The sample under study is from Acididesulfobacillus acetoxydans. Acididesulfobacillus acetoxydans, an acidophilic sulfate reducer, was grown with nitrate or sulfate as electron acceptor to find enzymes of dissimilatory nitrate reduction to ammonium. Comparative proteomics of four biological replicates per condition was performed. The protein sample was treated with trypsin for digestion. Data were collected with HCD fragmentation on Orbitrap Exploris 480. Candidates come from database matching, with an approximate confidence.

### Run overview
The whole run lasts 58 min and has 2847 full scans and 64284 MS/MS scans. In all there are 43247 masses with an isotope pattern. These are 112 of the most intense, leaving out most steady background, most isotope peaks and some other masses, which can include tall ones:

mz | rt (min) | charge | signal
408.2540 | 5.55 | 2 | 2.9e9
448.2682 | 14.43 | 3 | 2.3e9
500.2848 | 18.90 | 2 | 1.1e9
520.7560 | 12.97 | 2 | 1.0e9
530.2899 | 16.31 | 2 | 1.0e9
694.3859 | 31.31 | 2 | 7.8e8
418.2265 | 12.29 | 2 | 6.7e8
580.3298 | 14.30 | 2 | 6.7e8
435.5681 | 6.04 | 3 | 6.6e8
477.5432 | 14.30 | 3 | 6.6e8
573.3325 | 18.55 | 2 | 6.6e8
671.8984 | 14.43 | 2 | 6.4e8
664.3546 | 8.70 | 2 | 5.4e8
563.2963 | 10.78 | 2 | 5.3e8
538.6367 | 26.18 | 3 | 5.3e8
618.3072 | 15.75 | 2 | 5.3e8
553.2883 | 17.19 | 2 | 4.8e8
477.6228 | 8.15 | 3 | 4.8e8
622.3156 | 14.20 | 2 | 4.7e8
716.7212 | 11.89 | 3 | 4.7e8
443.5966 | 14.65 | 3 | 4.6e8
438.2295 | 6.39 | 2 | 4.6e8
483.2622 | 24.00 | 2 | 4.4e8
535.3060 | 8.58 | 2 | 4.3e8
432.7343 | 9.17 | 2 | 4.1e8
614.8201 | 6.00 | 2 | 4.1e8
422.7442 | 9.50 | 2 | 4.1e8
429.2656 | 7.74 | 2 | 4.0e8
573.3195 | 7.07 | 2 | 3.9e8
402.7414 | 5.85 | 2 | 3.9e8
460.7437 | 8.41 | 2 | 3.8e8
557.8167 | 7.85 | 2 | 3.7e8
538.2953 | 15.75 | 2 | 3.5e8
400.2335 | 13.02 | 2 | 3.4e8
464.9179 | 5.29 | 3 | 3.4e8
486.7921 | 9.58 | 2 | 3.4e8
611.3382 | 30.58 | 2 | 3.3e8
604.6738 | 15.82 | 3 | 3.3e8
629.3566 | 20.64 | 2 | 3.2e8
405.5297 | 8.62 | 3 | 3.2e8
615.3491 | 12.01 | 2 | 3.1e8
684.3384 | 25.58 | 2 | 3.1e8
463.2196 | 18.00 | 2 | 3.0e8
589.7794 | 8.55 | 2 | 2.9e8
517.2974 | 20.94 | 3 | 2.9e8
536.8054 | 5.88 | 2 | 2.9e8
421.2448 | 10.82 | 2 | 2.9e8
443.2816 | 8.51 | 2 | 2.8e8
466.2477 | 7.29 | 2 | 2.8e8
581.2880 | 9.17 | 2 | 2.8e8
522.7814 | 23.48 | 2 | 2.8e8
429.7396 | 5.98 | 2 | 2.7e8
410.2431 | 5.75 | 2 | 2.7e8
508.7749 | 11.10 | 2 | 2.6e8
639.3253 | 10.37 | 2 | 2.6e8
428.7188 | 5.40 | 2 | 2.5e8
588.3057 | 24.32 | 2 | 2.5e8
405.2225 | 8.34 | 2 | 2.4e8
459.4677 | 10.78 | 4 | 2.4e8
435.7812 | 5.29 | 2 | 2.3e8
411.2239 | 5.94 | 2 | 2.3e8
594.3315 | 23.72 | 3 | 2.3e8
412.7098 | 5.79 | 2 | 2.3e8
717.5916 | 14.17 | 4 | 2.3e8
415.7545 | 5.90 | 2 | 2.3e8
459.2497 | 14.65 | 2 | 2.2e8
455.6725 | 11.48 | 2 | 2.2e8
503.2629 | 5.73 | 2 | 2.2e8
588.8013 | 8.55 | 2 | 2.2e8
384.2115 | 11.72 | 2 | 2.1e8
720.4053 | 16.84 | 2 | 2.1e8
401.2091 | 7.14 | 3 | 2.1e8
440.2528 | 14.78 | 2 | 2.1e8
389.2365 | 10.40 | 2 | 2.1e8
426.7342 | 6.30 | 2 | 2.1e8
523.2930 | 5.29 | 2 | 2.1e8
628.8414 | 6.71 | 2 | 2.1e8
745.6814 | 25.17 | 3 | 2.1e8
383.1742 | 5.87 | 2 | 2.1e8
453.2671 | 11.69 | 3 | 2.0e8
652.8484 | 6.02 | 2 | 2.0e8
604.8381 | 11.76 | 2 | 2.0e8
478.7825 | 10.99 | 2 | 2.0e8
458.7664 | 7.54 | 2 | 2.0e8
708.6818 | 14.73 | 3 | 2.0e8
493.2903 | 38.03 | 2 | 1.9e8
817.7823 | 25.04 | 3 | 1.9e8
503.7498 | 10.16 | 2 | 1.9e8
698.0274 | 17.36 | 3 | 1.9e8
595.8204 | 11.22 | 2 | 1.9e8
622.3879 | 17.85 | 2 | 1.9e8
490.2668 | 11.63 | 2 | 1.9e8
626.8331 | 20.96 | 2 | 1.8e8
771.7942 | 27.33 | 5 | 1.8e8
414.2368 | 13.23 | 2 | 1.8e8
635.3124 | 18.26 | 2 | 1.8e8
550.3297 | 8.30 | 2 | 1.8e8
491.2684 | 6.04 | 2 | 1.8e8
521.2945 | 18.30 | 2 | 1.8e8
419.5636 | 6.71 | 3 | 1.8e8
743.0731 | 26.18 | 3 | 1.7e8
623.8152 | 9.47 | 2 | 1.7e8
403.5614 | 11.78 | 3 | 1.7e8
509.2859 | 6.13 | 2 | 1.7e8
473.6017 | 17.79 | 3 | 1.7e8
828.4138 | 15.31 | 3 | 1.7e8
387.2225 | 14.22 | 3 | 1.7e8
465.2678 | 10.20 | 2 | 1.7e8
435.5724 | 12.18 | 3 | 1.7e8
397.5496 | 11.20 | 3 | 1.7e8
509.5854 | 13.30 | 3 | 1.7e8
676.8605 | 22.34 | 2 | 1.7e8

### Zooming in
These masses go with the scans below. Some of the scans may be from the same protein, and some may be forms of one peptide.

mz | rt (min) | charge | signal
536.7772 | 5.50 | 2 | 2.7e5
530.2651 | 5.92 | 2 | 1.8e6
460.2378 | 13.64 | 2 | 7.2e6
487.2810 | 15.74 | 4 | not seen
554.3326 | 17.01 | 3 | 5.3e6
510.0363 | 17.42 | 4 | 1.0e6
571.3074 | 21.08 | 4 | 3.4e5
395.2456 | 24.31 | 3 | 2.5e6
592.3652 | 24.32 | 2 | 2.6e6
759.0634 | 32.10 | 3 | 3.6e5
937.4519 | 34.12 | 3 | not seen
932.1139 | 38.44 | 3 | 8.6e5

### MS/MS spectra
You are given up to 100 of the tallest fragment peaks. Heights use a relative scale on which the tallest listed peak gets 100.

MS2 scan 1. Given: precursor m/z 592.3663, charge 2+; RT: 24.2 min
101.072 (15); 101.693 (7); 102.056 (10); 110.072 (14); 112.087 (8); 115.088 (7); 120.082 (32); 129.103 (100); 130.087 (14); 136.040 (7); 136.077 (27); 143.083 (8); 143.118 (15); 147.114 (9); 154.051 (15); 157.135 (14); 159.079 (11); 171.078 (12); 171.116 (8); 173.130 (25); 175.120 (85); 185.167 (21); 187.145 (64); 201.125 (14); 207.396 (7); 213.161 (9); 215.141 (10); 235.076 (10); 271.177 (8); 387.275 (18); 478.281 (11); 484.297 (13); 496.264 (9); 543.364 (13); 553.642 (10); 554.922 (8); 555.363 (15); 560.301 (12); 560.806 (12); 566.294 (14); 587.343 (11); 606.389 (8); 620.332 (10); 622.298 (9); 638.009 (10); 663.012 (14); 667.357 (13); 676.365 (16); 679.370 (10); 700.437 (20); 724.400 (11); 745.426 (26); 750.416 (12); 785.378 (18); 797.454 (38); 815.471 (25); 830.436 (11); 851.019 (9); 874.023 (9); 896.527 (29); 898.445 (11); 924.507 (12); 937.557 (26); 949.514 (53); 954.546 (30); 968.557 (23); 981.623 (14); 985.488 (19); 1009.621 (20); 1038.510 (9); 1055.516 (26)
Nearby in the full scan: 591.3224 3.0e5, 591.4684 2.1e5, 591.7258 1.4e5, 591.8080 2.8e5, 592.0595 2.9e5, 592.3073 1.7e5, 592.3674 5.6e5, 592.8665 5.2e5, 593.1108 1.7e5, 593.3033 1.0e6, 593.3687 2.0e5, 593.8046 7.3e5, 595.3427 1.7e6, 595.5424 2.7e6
Call: VLRDLAEVIR, probability 0.99
Ions assigned: imm. E at 102.056; imm. R-NH3 at 112.087; y1 at 175.120; a2 at 185.167; b2 at 213.161; y2-NH3 at 271.177; y3 at 387.275; b4 at 484.297; y5 at 587.343; y6 at 700.437; b7 at 797.454; y7 at 815.471; b8 at 896.527; y8-NH3 at 954.546; b9 at 1009.621

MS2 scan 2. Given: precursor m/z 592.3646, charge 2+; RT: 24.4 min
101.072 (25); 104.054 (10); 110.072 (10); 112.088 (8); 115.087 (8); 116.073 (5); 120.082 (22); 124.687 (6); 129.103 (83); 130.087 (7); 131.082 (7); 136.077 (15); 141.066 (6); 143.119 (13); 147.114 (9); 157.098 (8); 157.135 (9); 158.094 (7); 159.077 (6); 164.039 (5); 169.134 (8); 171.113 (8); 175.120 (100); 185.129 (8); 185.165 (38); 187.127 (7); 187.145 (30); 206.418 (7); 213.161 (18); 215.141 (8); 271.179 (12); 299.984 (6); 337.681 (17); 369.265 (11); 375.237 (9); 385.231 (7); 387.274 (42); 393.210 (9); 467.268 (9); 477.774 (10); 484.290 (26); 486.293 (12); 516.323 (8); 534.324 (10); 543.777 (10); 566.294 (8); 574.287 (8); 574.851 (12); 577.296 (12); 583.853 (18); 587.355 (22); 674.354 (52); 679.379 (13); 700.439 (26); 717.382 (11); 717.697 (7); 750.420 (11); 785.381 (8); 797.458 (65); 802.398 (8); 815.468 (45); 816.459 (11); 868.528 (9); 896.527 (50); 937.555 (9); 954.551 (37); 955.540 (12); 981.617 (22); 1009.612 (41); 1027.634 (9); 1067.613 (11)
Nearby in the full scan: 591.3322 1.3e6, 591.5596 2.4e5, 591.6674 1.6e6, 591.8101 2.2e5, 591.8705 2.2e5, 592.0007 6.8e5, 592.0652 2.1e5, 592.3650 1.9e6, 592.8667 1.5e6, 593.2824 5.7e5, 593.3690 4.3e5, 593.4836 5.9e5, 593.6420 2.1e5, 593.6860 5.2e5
Same precursor as scan 1 and at about the same time. The peaks in common include that scan's b7, b8, b9, y1, y3, y5, y6 and y7.
Call: VLRDLAEVIR, probability 0.99
Ions assigned: imm. R-NH3 at 112.088; internal-LA-CO at 157.135; y1-NH3 at 158.094; y1 at 175.120; internal-LA at 185.129; a2 at 185.165; b2 at 213.161; y2-NH3 at 271.179; b3 at 369.265; y3 at 387.274; b4-NH3 at 467.268; y8-NH3++ at 477.774; b4 at 484.290; y8++ at 486.293; y4 at 516.323; precursor-NH3++ at 583.853; y5 at 587.355; y6 at 700.439; b7 at 797.458; y7 at 815.468; a8 at 868.528; b8 at 896.527; y8-NH3 at 954.551; a9 at 981.617; b9 at 1009.612

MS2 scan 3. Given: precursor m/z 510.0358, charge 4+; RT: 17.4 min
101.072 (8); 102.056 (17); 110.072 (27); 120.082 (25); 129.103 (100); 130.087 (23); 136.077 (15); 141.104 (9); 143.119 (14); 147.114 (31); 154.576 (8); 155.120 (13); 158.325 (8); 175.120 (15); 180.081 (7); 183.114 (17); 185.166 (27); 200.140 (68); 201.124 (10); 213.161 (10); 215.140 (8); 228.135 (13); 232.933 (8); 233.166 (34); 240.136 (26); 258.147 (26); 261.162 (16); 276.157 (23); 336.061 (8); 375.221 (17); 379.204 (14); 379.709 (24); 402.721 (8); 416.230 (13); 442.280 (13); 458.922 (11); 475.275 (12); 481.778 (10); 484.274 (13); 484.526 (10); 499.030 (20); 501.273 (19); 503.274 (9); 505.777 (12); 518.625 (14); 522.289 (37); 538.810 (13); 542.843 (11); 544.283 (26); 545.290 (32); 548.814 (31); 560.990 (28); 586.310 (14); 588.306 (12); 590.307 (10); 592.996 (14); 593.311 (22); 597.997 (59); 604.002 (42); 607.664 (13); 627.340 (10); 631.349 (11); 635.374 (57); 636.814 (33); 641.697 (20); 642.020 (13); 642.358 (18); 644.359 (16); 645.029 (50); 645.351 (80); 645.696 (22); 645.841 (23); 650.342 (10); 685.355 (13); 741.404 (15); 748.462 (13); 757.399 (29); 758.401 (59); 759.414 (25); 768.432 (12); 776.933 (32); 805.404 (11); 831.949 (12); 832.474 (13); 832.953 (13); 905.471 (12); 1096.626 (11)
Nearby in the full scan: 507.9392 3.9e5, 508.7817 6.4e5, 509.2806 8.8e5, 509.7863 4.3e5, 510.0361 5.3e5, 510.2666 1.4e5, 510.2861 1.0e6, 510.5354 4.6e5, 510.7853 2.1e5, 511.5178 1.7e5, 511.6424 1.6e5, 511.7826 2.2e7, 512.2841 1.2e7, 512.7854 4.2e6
Call: NLEKAEQKPNHILFVEK, probability 0.99
Ions assigned: imm. Q at 101.072; imm. E at 102.056; imm. H at 110.072; imm. F at 120.082; y1-H2O at 129.103; y1-NH3 at 130.087; y1 at 147.114; a2 at 200.140; b2 at 228.135; y2-H2O at 258.147; y2 at 276.157; y3 at 375.221; precursor-NH3++++ at 505.777; y4 at 522.289; y9++ at 548.814; y14+++ at 560.990; y15+++ at 604.002; y5 at 635.374; b11-NH3++ at 636.814; y16+++ at 641.697; b6 at 685.355; y12++ at 741.404; y6 at 748.462; y13++ at 776.933; b14++ at 831.949; y14-NH3++ at 832.474; y9 at 1096.626

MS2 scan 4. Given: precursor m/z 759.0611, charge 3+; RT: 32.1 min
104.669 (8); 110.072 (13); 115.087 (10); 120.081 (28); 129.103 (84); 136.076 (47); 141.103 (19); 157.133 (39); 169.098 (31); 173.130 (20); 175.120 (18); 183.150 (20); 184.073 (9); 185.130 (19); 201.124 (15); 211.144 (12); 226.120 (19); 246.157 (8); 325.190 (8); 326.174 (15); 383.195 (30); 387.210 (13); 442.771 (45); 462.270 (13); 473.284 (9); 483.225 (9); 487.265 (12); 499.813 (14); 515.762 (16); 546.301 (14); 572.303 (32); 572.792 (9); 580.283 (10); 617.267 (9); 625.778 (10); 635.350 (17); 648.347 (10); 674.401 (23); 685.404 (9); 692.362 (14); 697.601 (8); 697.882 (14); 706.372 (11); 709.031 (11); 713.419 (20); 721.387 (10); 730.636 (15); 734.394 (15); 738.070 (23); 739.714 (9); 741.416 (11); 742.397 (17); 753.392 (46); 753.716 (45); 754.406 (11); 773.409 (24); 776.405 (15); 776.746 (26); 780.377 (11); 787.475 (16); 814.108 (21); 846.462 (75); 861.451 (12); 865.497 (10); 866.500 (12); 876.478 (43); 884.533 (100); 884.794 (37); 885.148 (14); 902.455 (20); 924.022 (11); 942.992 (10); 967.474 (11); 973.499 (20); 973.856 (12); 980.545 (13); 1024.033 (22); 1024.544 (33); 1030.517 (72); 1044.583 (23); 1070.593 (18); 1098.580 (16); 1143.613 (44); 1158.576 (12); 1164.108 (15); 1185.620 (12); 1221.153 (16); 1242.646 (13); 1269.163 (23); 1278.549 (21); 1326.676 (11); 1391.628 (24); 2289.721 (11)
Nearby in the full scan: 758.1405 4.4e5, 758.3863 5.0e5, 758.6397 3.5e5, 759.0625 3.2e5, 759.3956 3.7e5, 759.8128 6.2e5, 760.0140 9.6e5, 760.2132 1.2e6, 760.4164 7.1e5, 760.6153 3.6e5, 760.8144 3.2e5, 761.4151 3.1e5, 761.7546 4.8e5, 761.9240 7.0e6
Call: NNSDDSRVWGFLPLKNVTGR, probability 0.90
Ions assigned: imm. F at 120.081; y1 at 175.120; y8++ at 442.771; y5 at 546.301; y6 at 674.401; y12-H2O++ at 685.404; precursor-NH3+++ at 753.392; y7 at 787.475; y15++ at 865.497; y8 at 884.533; y18++ at 1024.033; b11 at 1278.549; b12 at 1391.628
Likely co-fragmented peptide: AITEKGIYPAVDPLDSTSRILSPQVLGAEHYQVAR (5+, m/z 759.81): b2 at 185.130; y2 at 246.157; y4 at 473.284; b7 at 713.419; y6 at 773.409; b8 at 876.478; y7 at 902.455

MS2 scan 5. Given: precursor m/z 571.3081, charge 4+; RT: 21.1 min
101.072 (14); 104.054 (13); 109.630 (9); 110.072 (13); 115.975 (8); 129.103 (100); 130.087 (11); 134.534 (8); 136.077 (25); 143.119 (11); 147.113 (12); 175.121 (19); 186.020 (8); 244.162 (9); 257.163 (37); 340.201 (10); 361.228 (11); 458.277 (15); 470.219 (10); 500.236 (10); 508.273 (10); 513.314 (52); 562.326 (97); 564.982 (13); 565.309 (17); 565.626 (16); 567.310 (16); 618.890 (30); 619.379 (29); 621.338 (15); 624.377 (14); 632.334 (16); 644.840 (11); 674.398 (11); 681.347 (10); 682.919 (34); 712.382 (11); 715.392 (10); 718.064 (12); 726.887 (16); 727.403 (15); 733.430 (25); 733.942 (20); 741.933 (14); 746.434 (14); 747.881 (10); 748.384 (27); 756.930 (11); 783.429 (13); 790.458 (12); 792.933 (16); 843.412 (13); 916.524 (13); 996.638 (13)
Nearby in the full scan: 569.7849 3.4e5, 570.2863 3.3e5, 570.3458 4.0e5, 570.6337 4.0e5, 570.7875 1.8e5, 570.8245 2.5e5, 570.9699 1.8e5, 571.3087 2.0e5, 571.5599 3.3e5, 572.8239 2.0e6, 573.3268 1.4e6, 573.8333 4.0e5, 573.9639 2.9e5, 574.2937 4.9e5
Call: MEKDQANTQLNRLQVPAGIR, probability 0.90
Ions assigned: imm. Q at 101.072; imm. M at 104.054; y1 at 175.121; y5++ at 257.163; y5 at 513.314; y11++ at 618.890; y12-NH3++ at 674.398; y12++ at 682.919; y13++ at 733.430; y14++ at 790.458

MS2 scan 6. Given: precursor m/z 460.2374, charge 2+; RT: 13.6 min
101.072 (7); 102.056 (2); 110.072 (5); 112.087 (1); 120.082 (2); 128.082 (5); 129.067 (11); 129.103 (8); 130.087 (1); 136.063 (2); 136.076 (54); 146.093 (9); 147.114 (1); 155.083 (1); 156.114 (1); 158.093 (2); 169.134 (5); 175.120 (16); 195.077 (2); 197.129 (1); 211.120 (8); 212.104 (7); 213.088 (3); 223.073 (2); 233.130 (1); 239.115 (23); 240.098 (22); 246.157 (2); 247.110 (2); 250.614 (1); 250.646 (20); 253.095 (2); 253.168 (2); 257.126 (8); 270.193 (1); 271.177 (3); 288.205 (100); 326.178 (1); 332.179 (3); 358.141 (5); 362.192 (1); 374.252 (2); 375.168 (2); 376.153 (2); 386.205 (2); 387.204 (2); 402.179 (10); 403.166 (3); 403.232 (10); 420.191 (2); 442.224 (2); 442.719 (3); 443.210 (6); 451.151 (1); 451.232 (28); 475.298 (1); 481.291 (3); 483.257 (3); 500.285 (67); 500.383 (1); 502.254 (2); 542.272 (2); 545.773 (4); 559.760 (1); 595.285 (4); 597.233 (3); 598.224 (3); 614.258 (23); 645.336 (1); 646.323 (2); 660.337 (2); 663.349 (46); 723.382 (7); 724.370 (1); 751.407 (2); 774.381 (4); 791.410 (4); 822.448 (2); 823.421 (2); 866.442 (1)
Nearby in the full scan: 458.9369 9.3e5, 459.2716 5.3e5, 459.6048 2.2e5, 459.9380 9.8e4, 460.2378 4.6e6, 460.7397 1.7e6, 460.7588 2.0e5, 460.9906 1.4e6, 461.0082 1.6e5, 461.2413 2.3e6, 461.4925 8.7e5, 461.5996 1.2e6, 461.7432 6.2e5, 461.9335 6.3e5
Call: QQYPDLR, probability 0.99
Ions assigned: a1 at 101.072; imm. R-NH3 at 112.087; imm. Y at 136.076; y1-NH3 at 158.093; y1 at 175.120; internal-PD at 213.088; b2-H2O at 239.115; b2-NH3 at 240.098; y4++ at 250.646; b2 at 257.126; y2-NH3 at 271.177; y2 at 288.205; y5++ at 332.179; internal-YPD at 376.153; y3-NH3 at 386.205; y6-H2O++ at 387.204; b3-H2O at 402.179; b3-NH3 at 403.166; y3 at 403.232; b3 at 420.191; precursor-H2O++ at 451.232; y4-NH3 at 483.257; y4 at 500.285; b5-H2O at 614.258; y5-H2O at 645.336; y5-NH3 at 646.323; y5 at 663.349; y6-NH3 at 774.381; y6 at 791.410
Likely co-fragmented peptide: LRPNIEDHDFETKAR (4+, m/z 460.99): y2 at 246.157; b2 at 270.193; y3 at 374.252; y4 at 475.298; b4 at 481.291; y7 at 866.442

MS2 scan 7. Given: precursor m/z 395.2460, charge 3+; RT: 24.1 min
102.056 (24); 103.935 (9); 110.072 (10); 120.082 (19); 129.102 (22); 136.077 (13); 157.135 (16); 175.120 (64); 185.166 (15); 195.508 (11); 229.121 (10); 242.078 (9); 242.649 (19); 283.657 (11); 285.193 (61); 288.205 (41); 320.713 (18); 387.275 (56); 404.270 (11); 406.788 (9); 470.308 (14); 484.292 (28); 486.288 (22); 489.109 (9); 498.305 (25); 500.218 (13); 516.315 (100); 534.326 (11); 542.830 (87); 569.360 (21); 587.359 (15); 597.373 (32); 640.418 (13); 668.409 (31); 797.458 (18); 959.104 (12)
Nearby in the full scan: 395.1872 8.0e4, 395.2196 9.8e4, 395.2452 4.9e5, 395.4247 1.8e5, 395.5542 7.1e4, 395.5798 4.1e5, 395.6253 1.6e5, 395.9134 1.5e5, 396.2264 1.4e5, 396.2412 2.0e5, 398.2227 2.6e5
Same neutral mass as scan 2, at another charge and at about the same time. The peaks in common include that scan's b4, b7, y1, y3, y4, y5 and y8++.
Call: VLRDLAEVIR, probability 0.99
Ions assigned: imm. E at 102.056; y1 at 175.120; a2 at 185.166; internal-DL at 229.121; b4++ at 242.649; y2 at 288.205; y3 at 387.275; b4 at 484.292; y8++ at 486.288; y4-H2O at 498.305; y4 at 516.315; y9++ at 542.830; y5 at 587.359; b5 at 597.373; a6 at 640.418; b6 at 668.409; b7 at 797.458

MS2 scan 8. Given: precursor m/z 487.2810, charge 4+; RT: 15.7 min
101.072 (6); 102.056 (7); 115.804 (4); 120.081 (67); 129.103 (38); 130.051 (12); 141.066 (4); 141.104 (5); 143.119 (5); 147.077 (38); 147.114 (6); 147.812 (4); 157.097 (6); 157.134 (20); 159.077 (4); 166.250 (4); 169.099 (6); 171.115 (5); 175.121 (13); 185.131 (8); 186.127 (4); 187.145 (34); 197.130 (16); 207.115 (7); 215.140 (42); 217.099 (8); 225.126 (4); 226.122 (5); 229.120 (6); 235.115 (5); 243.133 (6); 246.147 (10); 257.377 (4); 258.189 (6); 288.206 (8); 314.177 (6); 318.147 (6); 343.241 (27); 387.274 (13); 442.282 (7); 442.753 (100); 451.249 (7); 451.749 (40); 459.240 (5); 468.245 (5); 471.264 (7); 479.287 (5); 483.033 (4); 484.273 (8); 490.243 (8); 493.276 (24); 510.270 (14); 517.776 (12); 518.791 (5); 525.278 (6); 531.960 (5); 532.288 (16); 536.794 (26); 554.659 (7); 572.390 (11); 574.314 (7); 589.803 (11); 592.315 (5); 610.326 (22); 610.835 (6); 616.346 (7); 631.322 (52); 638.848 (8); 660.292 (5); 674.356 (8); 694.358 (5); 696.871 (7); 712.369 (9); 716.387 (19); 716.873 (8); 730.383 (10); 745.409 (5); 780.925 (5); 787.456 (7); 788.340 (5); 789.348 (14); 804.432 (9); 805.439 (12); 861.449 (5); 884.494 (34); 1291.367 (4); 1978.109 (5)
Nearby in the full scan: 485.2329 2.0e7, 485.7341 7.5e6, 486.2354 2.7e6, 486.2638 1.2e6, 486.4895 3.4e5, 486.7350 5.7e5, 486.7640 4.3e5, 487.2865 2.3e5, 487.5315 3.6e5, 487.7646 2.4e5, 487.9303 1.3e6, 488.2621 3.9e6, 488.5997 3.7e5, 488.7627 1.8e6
Call: VGQPERRPEPDLGKVLR, probability 0.99
Ions assigned: imm. Q at 101.072; imm. E at 102.056; a2 at 129.103; b2 at 157.097; y1 at 175.121; y4++ at 258.189; y2 at 288.206; y6++ at 343.241; y3 at 387.274; b8-H2O++ at 451.749; y12+++ at 479.287; b9++ at 525.278; y14+++ at 554.659; y5 at 572.390; y16+++ at 616.346; b11++ at 631.322; b7-H2O at 805.439

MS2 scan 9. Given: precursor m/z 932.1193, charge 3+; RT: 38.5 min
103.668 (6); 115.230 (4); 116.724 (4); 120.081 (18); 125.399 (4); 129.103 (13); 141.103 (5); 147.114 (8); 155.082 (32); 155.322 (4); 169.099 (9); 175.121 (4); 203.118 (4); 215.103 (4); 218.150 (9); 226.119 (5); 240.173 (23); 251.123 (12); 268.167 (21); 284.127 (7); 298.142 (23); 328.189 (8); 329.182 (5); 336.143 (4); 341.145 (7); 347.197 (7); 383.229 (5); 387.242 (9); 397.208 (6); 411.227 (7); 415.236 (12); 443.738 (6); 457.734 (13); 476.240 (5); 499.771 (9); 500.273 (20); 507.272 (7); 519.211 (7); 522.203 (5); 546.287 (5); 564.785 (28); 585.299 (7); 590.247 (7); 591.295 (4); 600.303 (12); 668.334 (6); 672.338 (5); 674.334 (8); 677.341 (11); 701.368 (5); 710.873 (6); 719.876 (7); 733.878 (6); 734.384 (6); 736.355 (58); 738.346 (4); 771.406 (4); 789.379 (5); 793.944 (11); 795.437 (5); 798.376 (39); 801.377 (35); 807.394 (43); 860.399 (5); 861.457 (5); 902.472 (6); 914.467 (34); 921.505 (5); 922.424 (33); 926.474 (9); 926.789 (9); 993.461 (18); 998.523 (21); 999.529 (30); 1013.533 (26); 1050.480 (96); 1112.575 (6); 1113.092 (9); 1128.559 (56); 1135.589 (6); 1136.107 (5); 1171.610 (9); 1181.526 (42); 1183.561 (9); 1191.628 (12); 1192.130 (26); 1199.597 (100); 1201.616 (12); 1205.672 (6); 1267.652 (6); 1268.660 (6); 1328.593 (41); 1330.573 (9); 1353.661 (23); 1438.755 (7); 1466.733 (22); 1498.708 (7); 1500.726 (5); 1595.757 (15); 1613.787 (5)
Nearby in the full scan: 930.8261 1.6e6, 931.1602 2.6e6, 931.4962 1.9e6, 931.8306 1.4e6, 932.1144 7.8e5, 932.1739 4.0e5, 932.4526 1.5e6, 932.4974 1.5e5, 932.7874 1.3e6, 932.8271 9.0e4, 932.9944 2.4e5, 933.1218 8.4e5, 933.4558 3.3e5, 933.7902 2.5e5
Call: AERDLSELVDAPGIFMGADAPYEEAK, probability 0.99
Ions assigned: imm. F at 120.081; y1-H2O at 129.103; internal-AP-CO at 141.103; y1 at 147.114; internal-PG at 155.082; internal-AP at 169.099; internal-VD at 215.103; y2 at 218.150; internal-APG at 226.119; internal-PGI at 268.167; internal-DAP at 284.127; internal-LVD at 328.189; y3-H2O at 329.182; internal-DAPG at 341.145; y3 at 347.197; internal-PGIF at 415.236; b8++ at 457.734; y4 at 476.240; b9++ at 507.272; internal-PYEE at 519.211; b10++ at 564.785; b5 at 585.299; internal-PYEEA at 590.247; b11-H2O++ at 591.295; b11++ at 600.303; b13-H2O++ at 668.334; b6 at 672.338; b13++ at 677.341; b14++ at 733.878; b14++ M+1 at 734.384; y6 at 736.355; y7-H2O at 789.379; y15++ at 798.376; b7 at 801.377; y7 at 807.394; b8 at 914.467; y8 at 922.424; y9 at 993.461; b9 at 1013.533; y10 at 1050.480; b10 at 1128.559; a11 at 1171.610; y11 at 1181.526; b11 at 1199.597; y12 at 1328.593; b13 at 1353.661; a14 at 1438.755; b14 at 1466.733; y14 at 1498.708; y15 at 1595.757

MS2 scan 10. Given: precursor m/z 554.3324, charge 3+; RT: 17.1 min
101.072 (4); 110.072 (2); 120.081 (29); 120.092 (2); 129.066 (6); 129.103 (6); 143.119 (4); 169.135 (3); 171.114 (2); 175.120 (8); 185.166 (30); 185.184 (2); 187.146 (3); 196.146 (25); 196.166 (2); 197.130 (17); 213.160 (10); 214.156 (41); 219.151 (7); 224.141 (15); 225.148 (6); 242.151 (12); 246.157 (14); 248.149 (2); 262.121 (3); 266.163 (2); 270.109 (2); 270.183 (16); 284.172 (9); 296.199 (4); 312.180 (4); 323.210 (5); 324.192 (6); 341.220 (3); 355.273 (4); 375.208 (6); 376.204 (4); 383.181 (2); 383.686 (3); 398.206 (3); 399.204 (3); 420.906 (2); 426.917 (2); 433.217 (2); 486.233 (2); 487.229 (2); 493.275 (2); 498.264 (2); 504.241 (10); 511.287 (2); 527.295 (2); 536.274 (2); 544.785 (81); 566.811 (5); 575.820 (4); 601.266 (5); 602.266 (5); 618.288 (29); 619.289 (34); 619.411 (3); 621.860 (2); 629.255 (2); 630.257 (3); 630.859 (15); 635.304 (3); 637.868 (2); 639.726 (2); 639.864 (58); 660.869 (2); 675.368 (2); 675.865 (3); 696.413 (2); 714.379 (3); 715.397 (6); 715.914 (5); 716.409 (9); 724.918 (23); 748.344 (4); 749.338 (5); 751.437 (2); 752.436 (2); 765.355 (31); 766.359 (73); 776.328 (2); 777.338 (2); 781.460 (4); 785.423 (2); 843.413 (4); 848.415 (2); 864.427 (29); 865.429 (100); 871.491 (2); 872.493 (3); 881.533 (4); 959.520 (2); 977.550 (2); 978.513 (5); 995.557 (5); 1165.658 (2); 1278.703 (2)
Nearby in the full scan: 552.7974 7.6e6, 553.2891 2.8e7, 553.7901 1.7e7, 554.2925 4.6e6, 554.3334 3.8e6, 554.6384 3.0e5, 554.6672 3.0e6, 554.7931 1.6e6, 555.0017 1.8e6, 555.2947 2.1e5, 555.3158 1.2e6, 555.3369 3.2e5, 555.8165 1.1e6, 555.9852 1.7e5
Call: VIGLPGDKIQIKDHK, probability 0.99
Ions assigned: imm. Q at 101.072; imm. H at 110.072; y1-H2O at 129.103; a2 at 185.166; b2 at 213.160; y2-H2O at 266.163; internal-PGD at 270.109; b3 at 270.183; y2 at 284.172; y5-NH3++ at 312.180; internal-PGDK at 398.206; y3 at 399.204; internal-PGDKI at 511.287; y4 at 527.295; y11-H2O++ at 630.859; y11++ at 639.864; y12++ at 696.413; y13-H2O++ at 715.914; y13-NH3++ at 716.409; y13++ at 724.918; y14++ at 781.460; y7 at 881.533
Likely co-fragmented peptide: QIVFNEEAR (2+, m/z 553.29): y1 at 175.120; b2 at 242.151; y2 at 246.157; b3 at 341.220; y4 at 504.241; y5 at 618.288; y6 at 765.355; y7 at 864.427

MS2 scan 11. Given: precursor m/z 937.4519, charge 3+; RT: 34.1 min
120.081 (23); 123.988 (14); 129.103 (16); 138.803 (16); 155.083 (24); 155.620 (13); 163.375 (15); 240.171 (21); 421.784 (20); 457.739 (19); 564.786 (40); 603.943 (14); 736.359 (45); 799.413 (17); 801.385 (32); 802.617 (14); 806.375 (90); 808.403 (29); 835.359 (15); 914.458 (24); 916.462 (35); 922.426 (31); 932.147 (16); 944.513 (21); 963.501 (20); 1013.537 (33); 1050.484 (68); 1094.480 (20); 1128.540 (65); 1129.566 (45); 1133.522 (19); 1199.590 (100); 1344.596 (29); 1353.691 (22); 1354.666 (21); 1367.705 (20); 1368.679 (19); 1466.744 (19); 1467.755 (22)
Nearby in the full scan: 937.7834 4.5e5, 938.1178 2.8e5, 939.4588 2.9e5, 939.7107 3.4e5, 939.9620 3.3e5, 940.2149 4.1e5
Compared with scan 9, the neutral mass is about 16.00 Da heavier. The peaks in common include that scan's b10, b10++, b11, b13, b14, y6, y8 and y10. Shifted by that mass, divided by the ion's charge: scan 9's y12 to 1344.596, y15++ to 806.375.
Call: AERDLSELVDAPGIFM(ox)GADAPYEEAK, probability 0.90
Ions assigned: imm. F at 120.081; y1-H2O at 129.103; internal-PG at 155.083; b8++ at 457.739; b10++ at 564.786; y6 at 736.359; b7 at 801.385; y15++ at 806.375; b8 at 914.458; y8 at 922.426; b9 at 1013.537; y10 at 1050.484; b10 at 1128.540; y11-CH4SO at 1133.522; b11 at 1199.590; y12 at 1344.596; b13 at 1353.691; b14 at 1466.744; b14 M+1 at 1467.755

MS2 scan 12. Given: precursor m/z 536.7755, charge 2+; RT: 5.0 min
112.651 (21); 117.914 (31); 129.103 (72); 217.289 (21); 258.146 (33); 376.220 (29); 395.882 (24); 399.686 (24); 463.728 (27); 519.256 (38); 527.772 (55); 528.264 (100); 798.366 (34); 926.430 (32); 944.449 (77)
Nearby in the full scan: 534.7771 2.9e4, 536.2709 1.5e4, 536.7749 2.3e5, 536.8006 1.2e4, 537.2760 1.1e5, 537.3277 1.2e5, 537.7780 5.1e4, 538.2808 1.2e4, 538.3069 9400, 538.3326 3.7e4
Call: KGETSGHTQK, probability 0.90
Ions assigned: y1-H2O at 129.103; y2-NH3 at 258.146; y3 at 376.220; b8++ at 399.686; b9++ at 463.728; precursor-H2O++ at 527.772; precursor-NH3++ at 528.264; b8 at 798.366; b9 at 926.430; y9 at 944.449

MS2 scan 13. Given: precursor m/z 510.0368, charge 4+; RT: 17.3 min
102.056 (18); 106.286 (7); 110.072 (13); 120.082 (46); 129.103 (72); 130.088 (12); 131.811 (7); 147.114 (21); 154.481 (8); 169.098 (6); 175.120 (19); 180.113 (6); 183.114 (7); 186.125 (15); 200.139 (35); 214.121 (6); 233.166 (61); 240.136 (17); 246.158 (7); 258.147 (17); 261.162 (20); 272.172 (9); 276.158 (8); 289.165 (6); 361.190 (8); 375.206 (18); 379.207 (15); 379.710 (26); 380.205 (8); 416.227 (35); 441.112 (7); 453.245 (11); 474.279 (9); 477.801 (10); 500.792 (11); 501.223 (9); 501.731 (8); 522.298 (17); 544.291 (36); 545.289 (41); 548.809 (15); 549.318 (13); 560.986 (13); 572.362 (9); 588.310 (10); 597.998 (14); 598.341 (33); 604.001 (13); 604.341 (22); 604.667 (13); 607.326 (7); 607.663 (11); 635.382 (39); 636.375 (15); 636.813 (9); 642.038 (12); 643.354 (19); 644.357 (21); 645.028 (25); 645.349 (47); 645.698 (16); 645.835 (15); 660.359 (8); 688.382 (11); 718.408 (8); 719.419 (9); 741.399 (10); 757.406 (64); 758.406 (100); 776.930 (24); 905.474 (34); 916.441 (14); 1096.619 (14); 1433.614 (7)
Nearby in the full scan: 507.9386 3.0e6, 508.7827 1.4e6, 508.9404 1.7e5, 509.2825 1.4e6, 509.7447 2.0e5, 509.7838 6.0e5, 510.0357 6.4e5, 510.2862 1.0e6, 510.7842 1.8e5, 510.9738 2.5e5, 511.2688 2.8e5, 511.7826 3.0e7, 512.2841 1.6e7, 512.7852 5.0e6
Same precursor as scan 3 and at about the same time. Recurring here: that scan's y4, y5, y9, y9++, y12++, y13++, y14+++ and y15+++.
Call: NLEKAEQKPNHILFVEK, probability 0.99
Ions assigned: imm. E at 102.056; imm. H at 110.072; imm. F at 120.082; y1-H2O at 129.103; y1-NH3 at 130.088; y1 at 147.114; a2 at 200.139; y2-H2O at 258.147; y2 at 276.158; y4 at 522.298; y9++ at 548.809; y14+++ at 560.986; y15+++ at 604.001; y10-NH3++ at 604.341; y5 at 635.382; b11-NH3++ at 636.813; y12++ at 741.399; b13++ at 758.406; y13++ at 776.930; y9 at 1096.619

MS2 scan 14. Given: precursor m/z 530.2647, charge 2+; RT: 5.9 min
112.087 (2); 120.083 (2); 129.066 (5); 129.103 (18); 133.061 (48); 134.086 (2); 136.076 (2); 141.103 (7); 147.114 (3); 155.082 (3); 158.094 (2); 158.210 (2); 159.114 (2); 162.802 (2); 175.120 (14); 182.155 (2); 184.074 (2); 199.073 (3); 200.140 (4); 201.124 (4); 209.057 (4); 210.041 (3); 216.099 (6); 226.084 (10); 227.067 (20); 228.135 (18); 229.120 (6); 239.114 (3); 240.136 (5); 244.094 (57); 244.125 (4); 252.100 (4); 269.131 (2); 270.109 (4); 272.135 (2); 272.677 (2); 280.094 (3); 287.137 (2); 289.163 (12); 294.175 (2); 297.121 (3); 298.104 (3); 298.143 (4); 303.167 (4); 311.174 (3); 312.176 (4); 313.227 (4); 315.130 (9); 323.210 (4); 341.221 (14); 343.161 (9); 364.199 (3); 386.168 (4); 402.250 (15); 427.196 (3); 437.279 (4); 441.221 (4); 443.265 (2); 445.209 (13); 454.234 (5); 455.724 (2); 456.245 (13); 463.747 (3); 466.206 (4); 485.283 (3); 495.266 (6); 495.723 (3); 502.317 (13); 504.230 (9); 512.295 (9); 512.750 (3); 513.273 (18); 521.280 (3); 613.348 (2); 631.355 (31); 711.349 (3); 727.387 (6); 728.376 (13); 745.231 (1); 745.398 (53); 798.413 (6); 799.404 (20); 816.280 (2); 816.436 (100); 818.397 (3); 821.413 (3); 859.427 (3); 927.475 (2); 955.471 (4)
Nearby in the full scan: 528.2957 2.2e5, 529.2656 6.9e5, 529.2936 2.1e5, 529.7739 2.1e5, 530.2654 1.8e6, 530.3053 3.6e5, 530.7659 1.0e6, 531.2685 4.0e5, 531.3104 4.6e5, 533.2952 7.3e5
Call: DQANTQLNR, probability 0.99
Ions assigned: imm. R-NH3 at 112.087; y1-NH3 at 158.094; y1 at 175.120; internal-LN-CO at 200.140; a2 at 216.099; b2-H2O at 226.084; b2-NH3 at 227.067; internal-LN at 228.135; b2 at 244.094; y2-NH3 at 272.135; a3 at 287.137; y2 at 289.163; b3-H2O at 297.121; b3-NH3 at 298.104; b3 at 315.130; y6-H2O++ at 364.199; y3 at 402.250; y8-H2O++ at 463.747; y4-H2O at 512.295; y5-H2O at 613.348; y5 at 631.355; y6-H2O at 727.387; y6-NH3 at 728.376; y6 at 745.398; y7-NH3 at 799.404; y7 at 816.436; y8-NH3 at 927.475

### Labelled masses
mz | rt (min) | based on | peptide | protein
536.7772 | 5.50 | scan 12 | KGETSGHTQK | hisI
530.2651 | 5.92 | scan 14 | DQANTQLNR | hisI
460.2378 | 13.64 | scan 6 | QQYPDLR | Agmatinase (A0A8S0X3B3)
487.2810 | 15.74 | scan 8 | VGQPERRPEPDLGKVLR | hisI
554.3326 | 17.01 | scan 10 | VIGLPGDKIQIKDHK | Signal peptidase I (A0A8S0WGJ5)
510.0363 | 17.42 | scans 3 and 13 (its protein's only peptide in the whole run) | NLEKAEQKPNHILFVEK | DsrE/DsrF-like family (A0A8S0WZK7) (rests on one peptide)
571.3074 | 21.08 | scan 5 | MEKDQANTQLNRLQVPAGIR | hisI
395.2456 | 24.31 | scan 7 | VLRDLAEVIR | hisI
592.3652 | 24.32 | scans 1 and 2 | VLRDLAEVIR | hisI
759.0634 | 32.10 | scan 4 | NNSDDSRVWGFLPLKNVTGR | Signal peptidase I (A0A8S0WGJ5)
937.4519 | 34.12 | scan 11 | AERDLSELVDAPGIFM(ox)GADAPYEEAK | Agmatinase (A0A8S0X3B3)
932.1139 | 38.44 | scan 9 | AERDLSELVDAPGIFMGADAPYEEAK | Agmatinase (A0A8S0X3B3)

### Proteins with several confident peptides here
- Scans 1, 2, 5, 7, 8, 12 and 14: 5 peptides of Histidine biosynthesis bifunctional protein HisIE (hisI, A0A8S0WQ58). These scans cover residues 1-20, 72-81 and 125-148 of its 228 residues.
- Scans 4 and 10: 2 peptides of Signal peptidase I (DEACI_2613, A0A8S0WGJ5). These scans cover residues 93-107 and 146-165 of its 181 residues.
- Scans 6, 9 and 11: 2 peptides of Agmatinase (DEACI_0579, A0A8S0X3B3). These scans cover residues 2-27 and 128-134 of its 290 residues.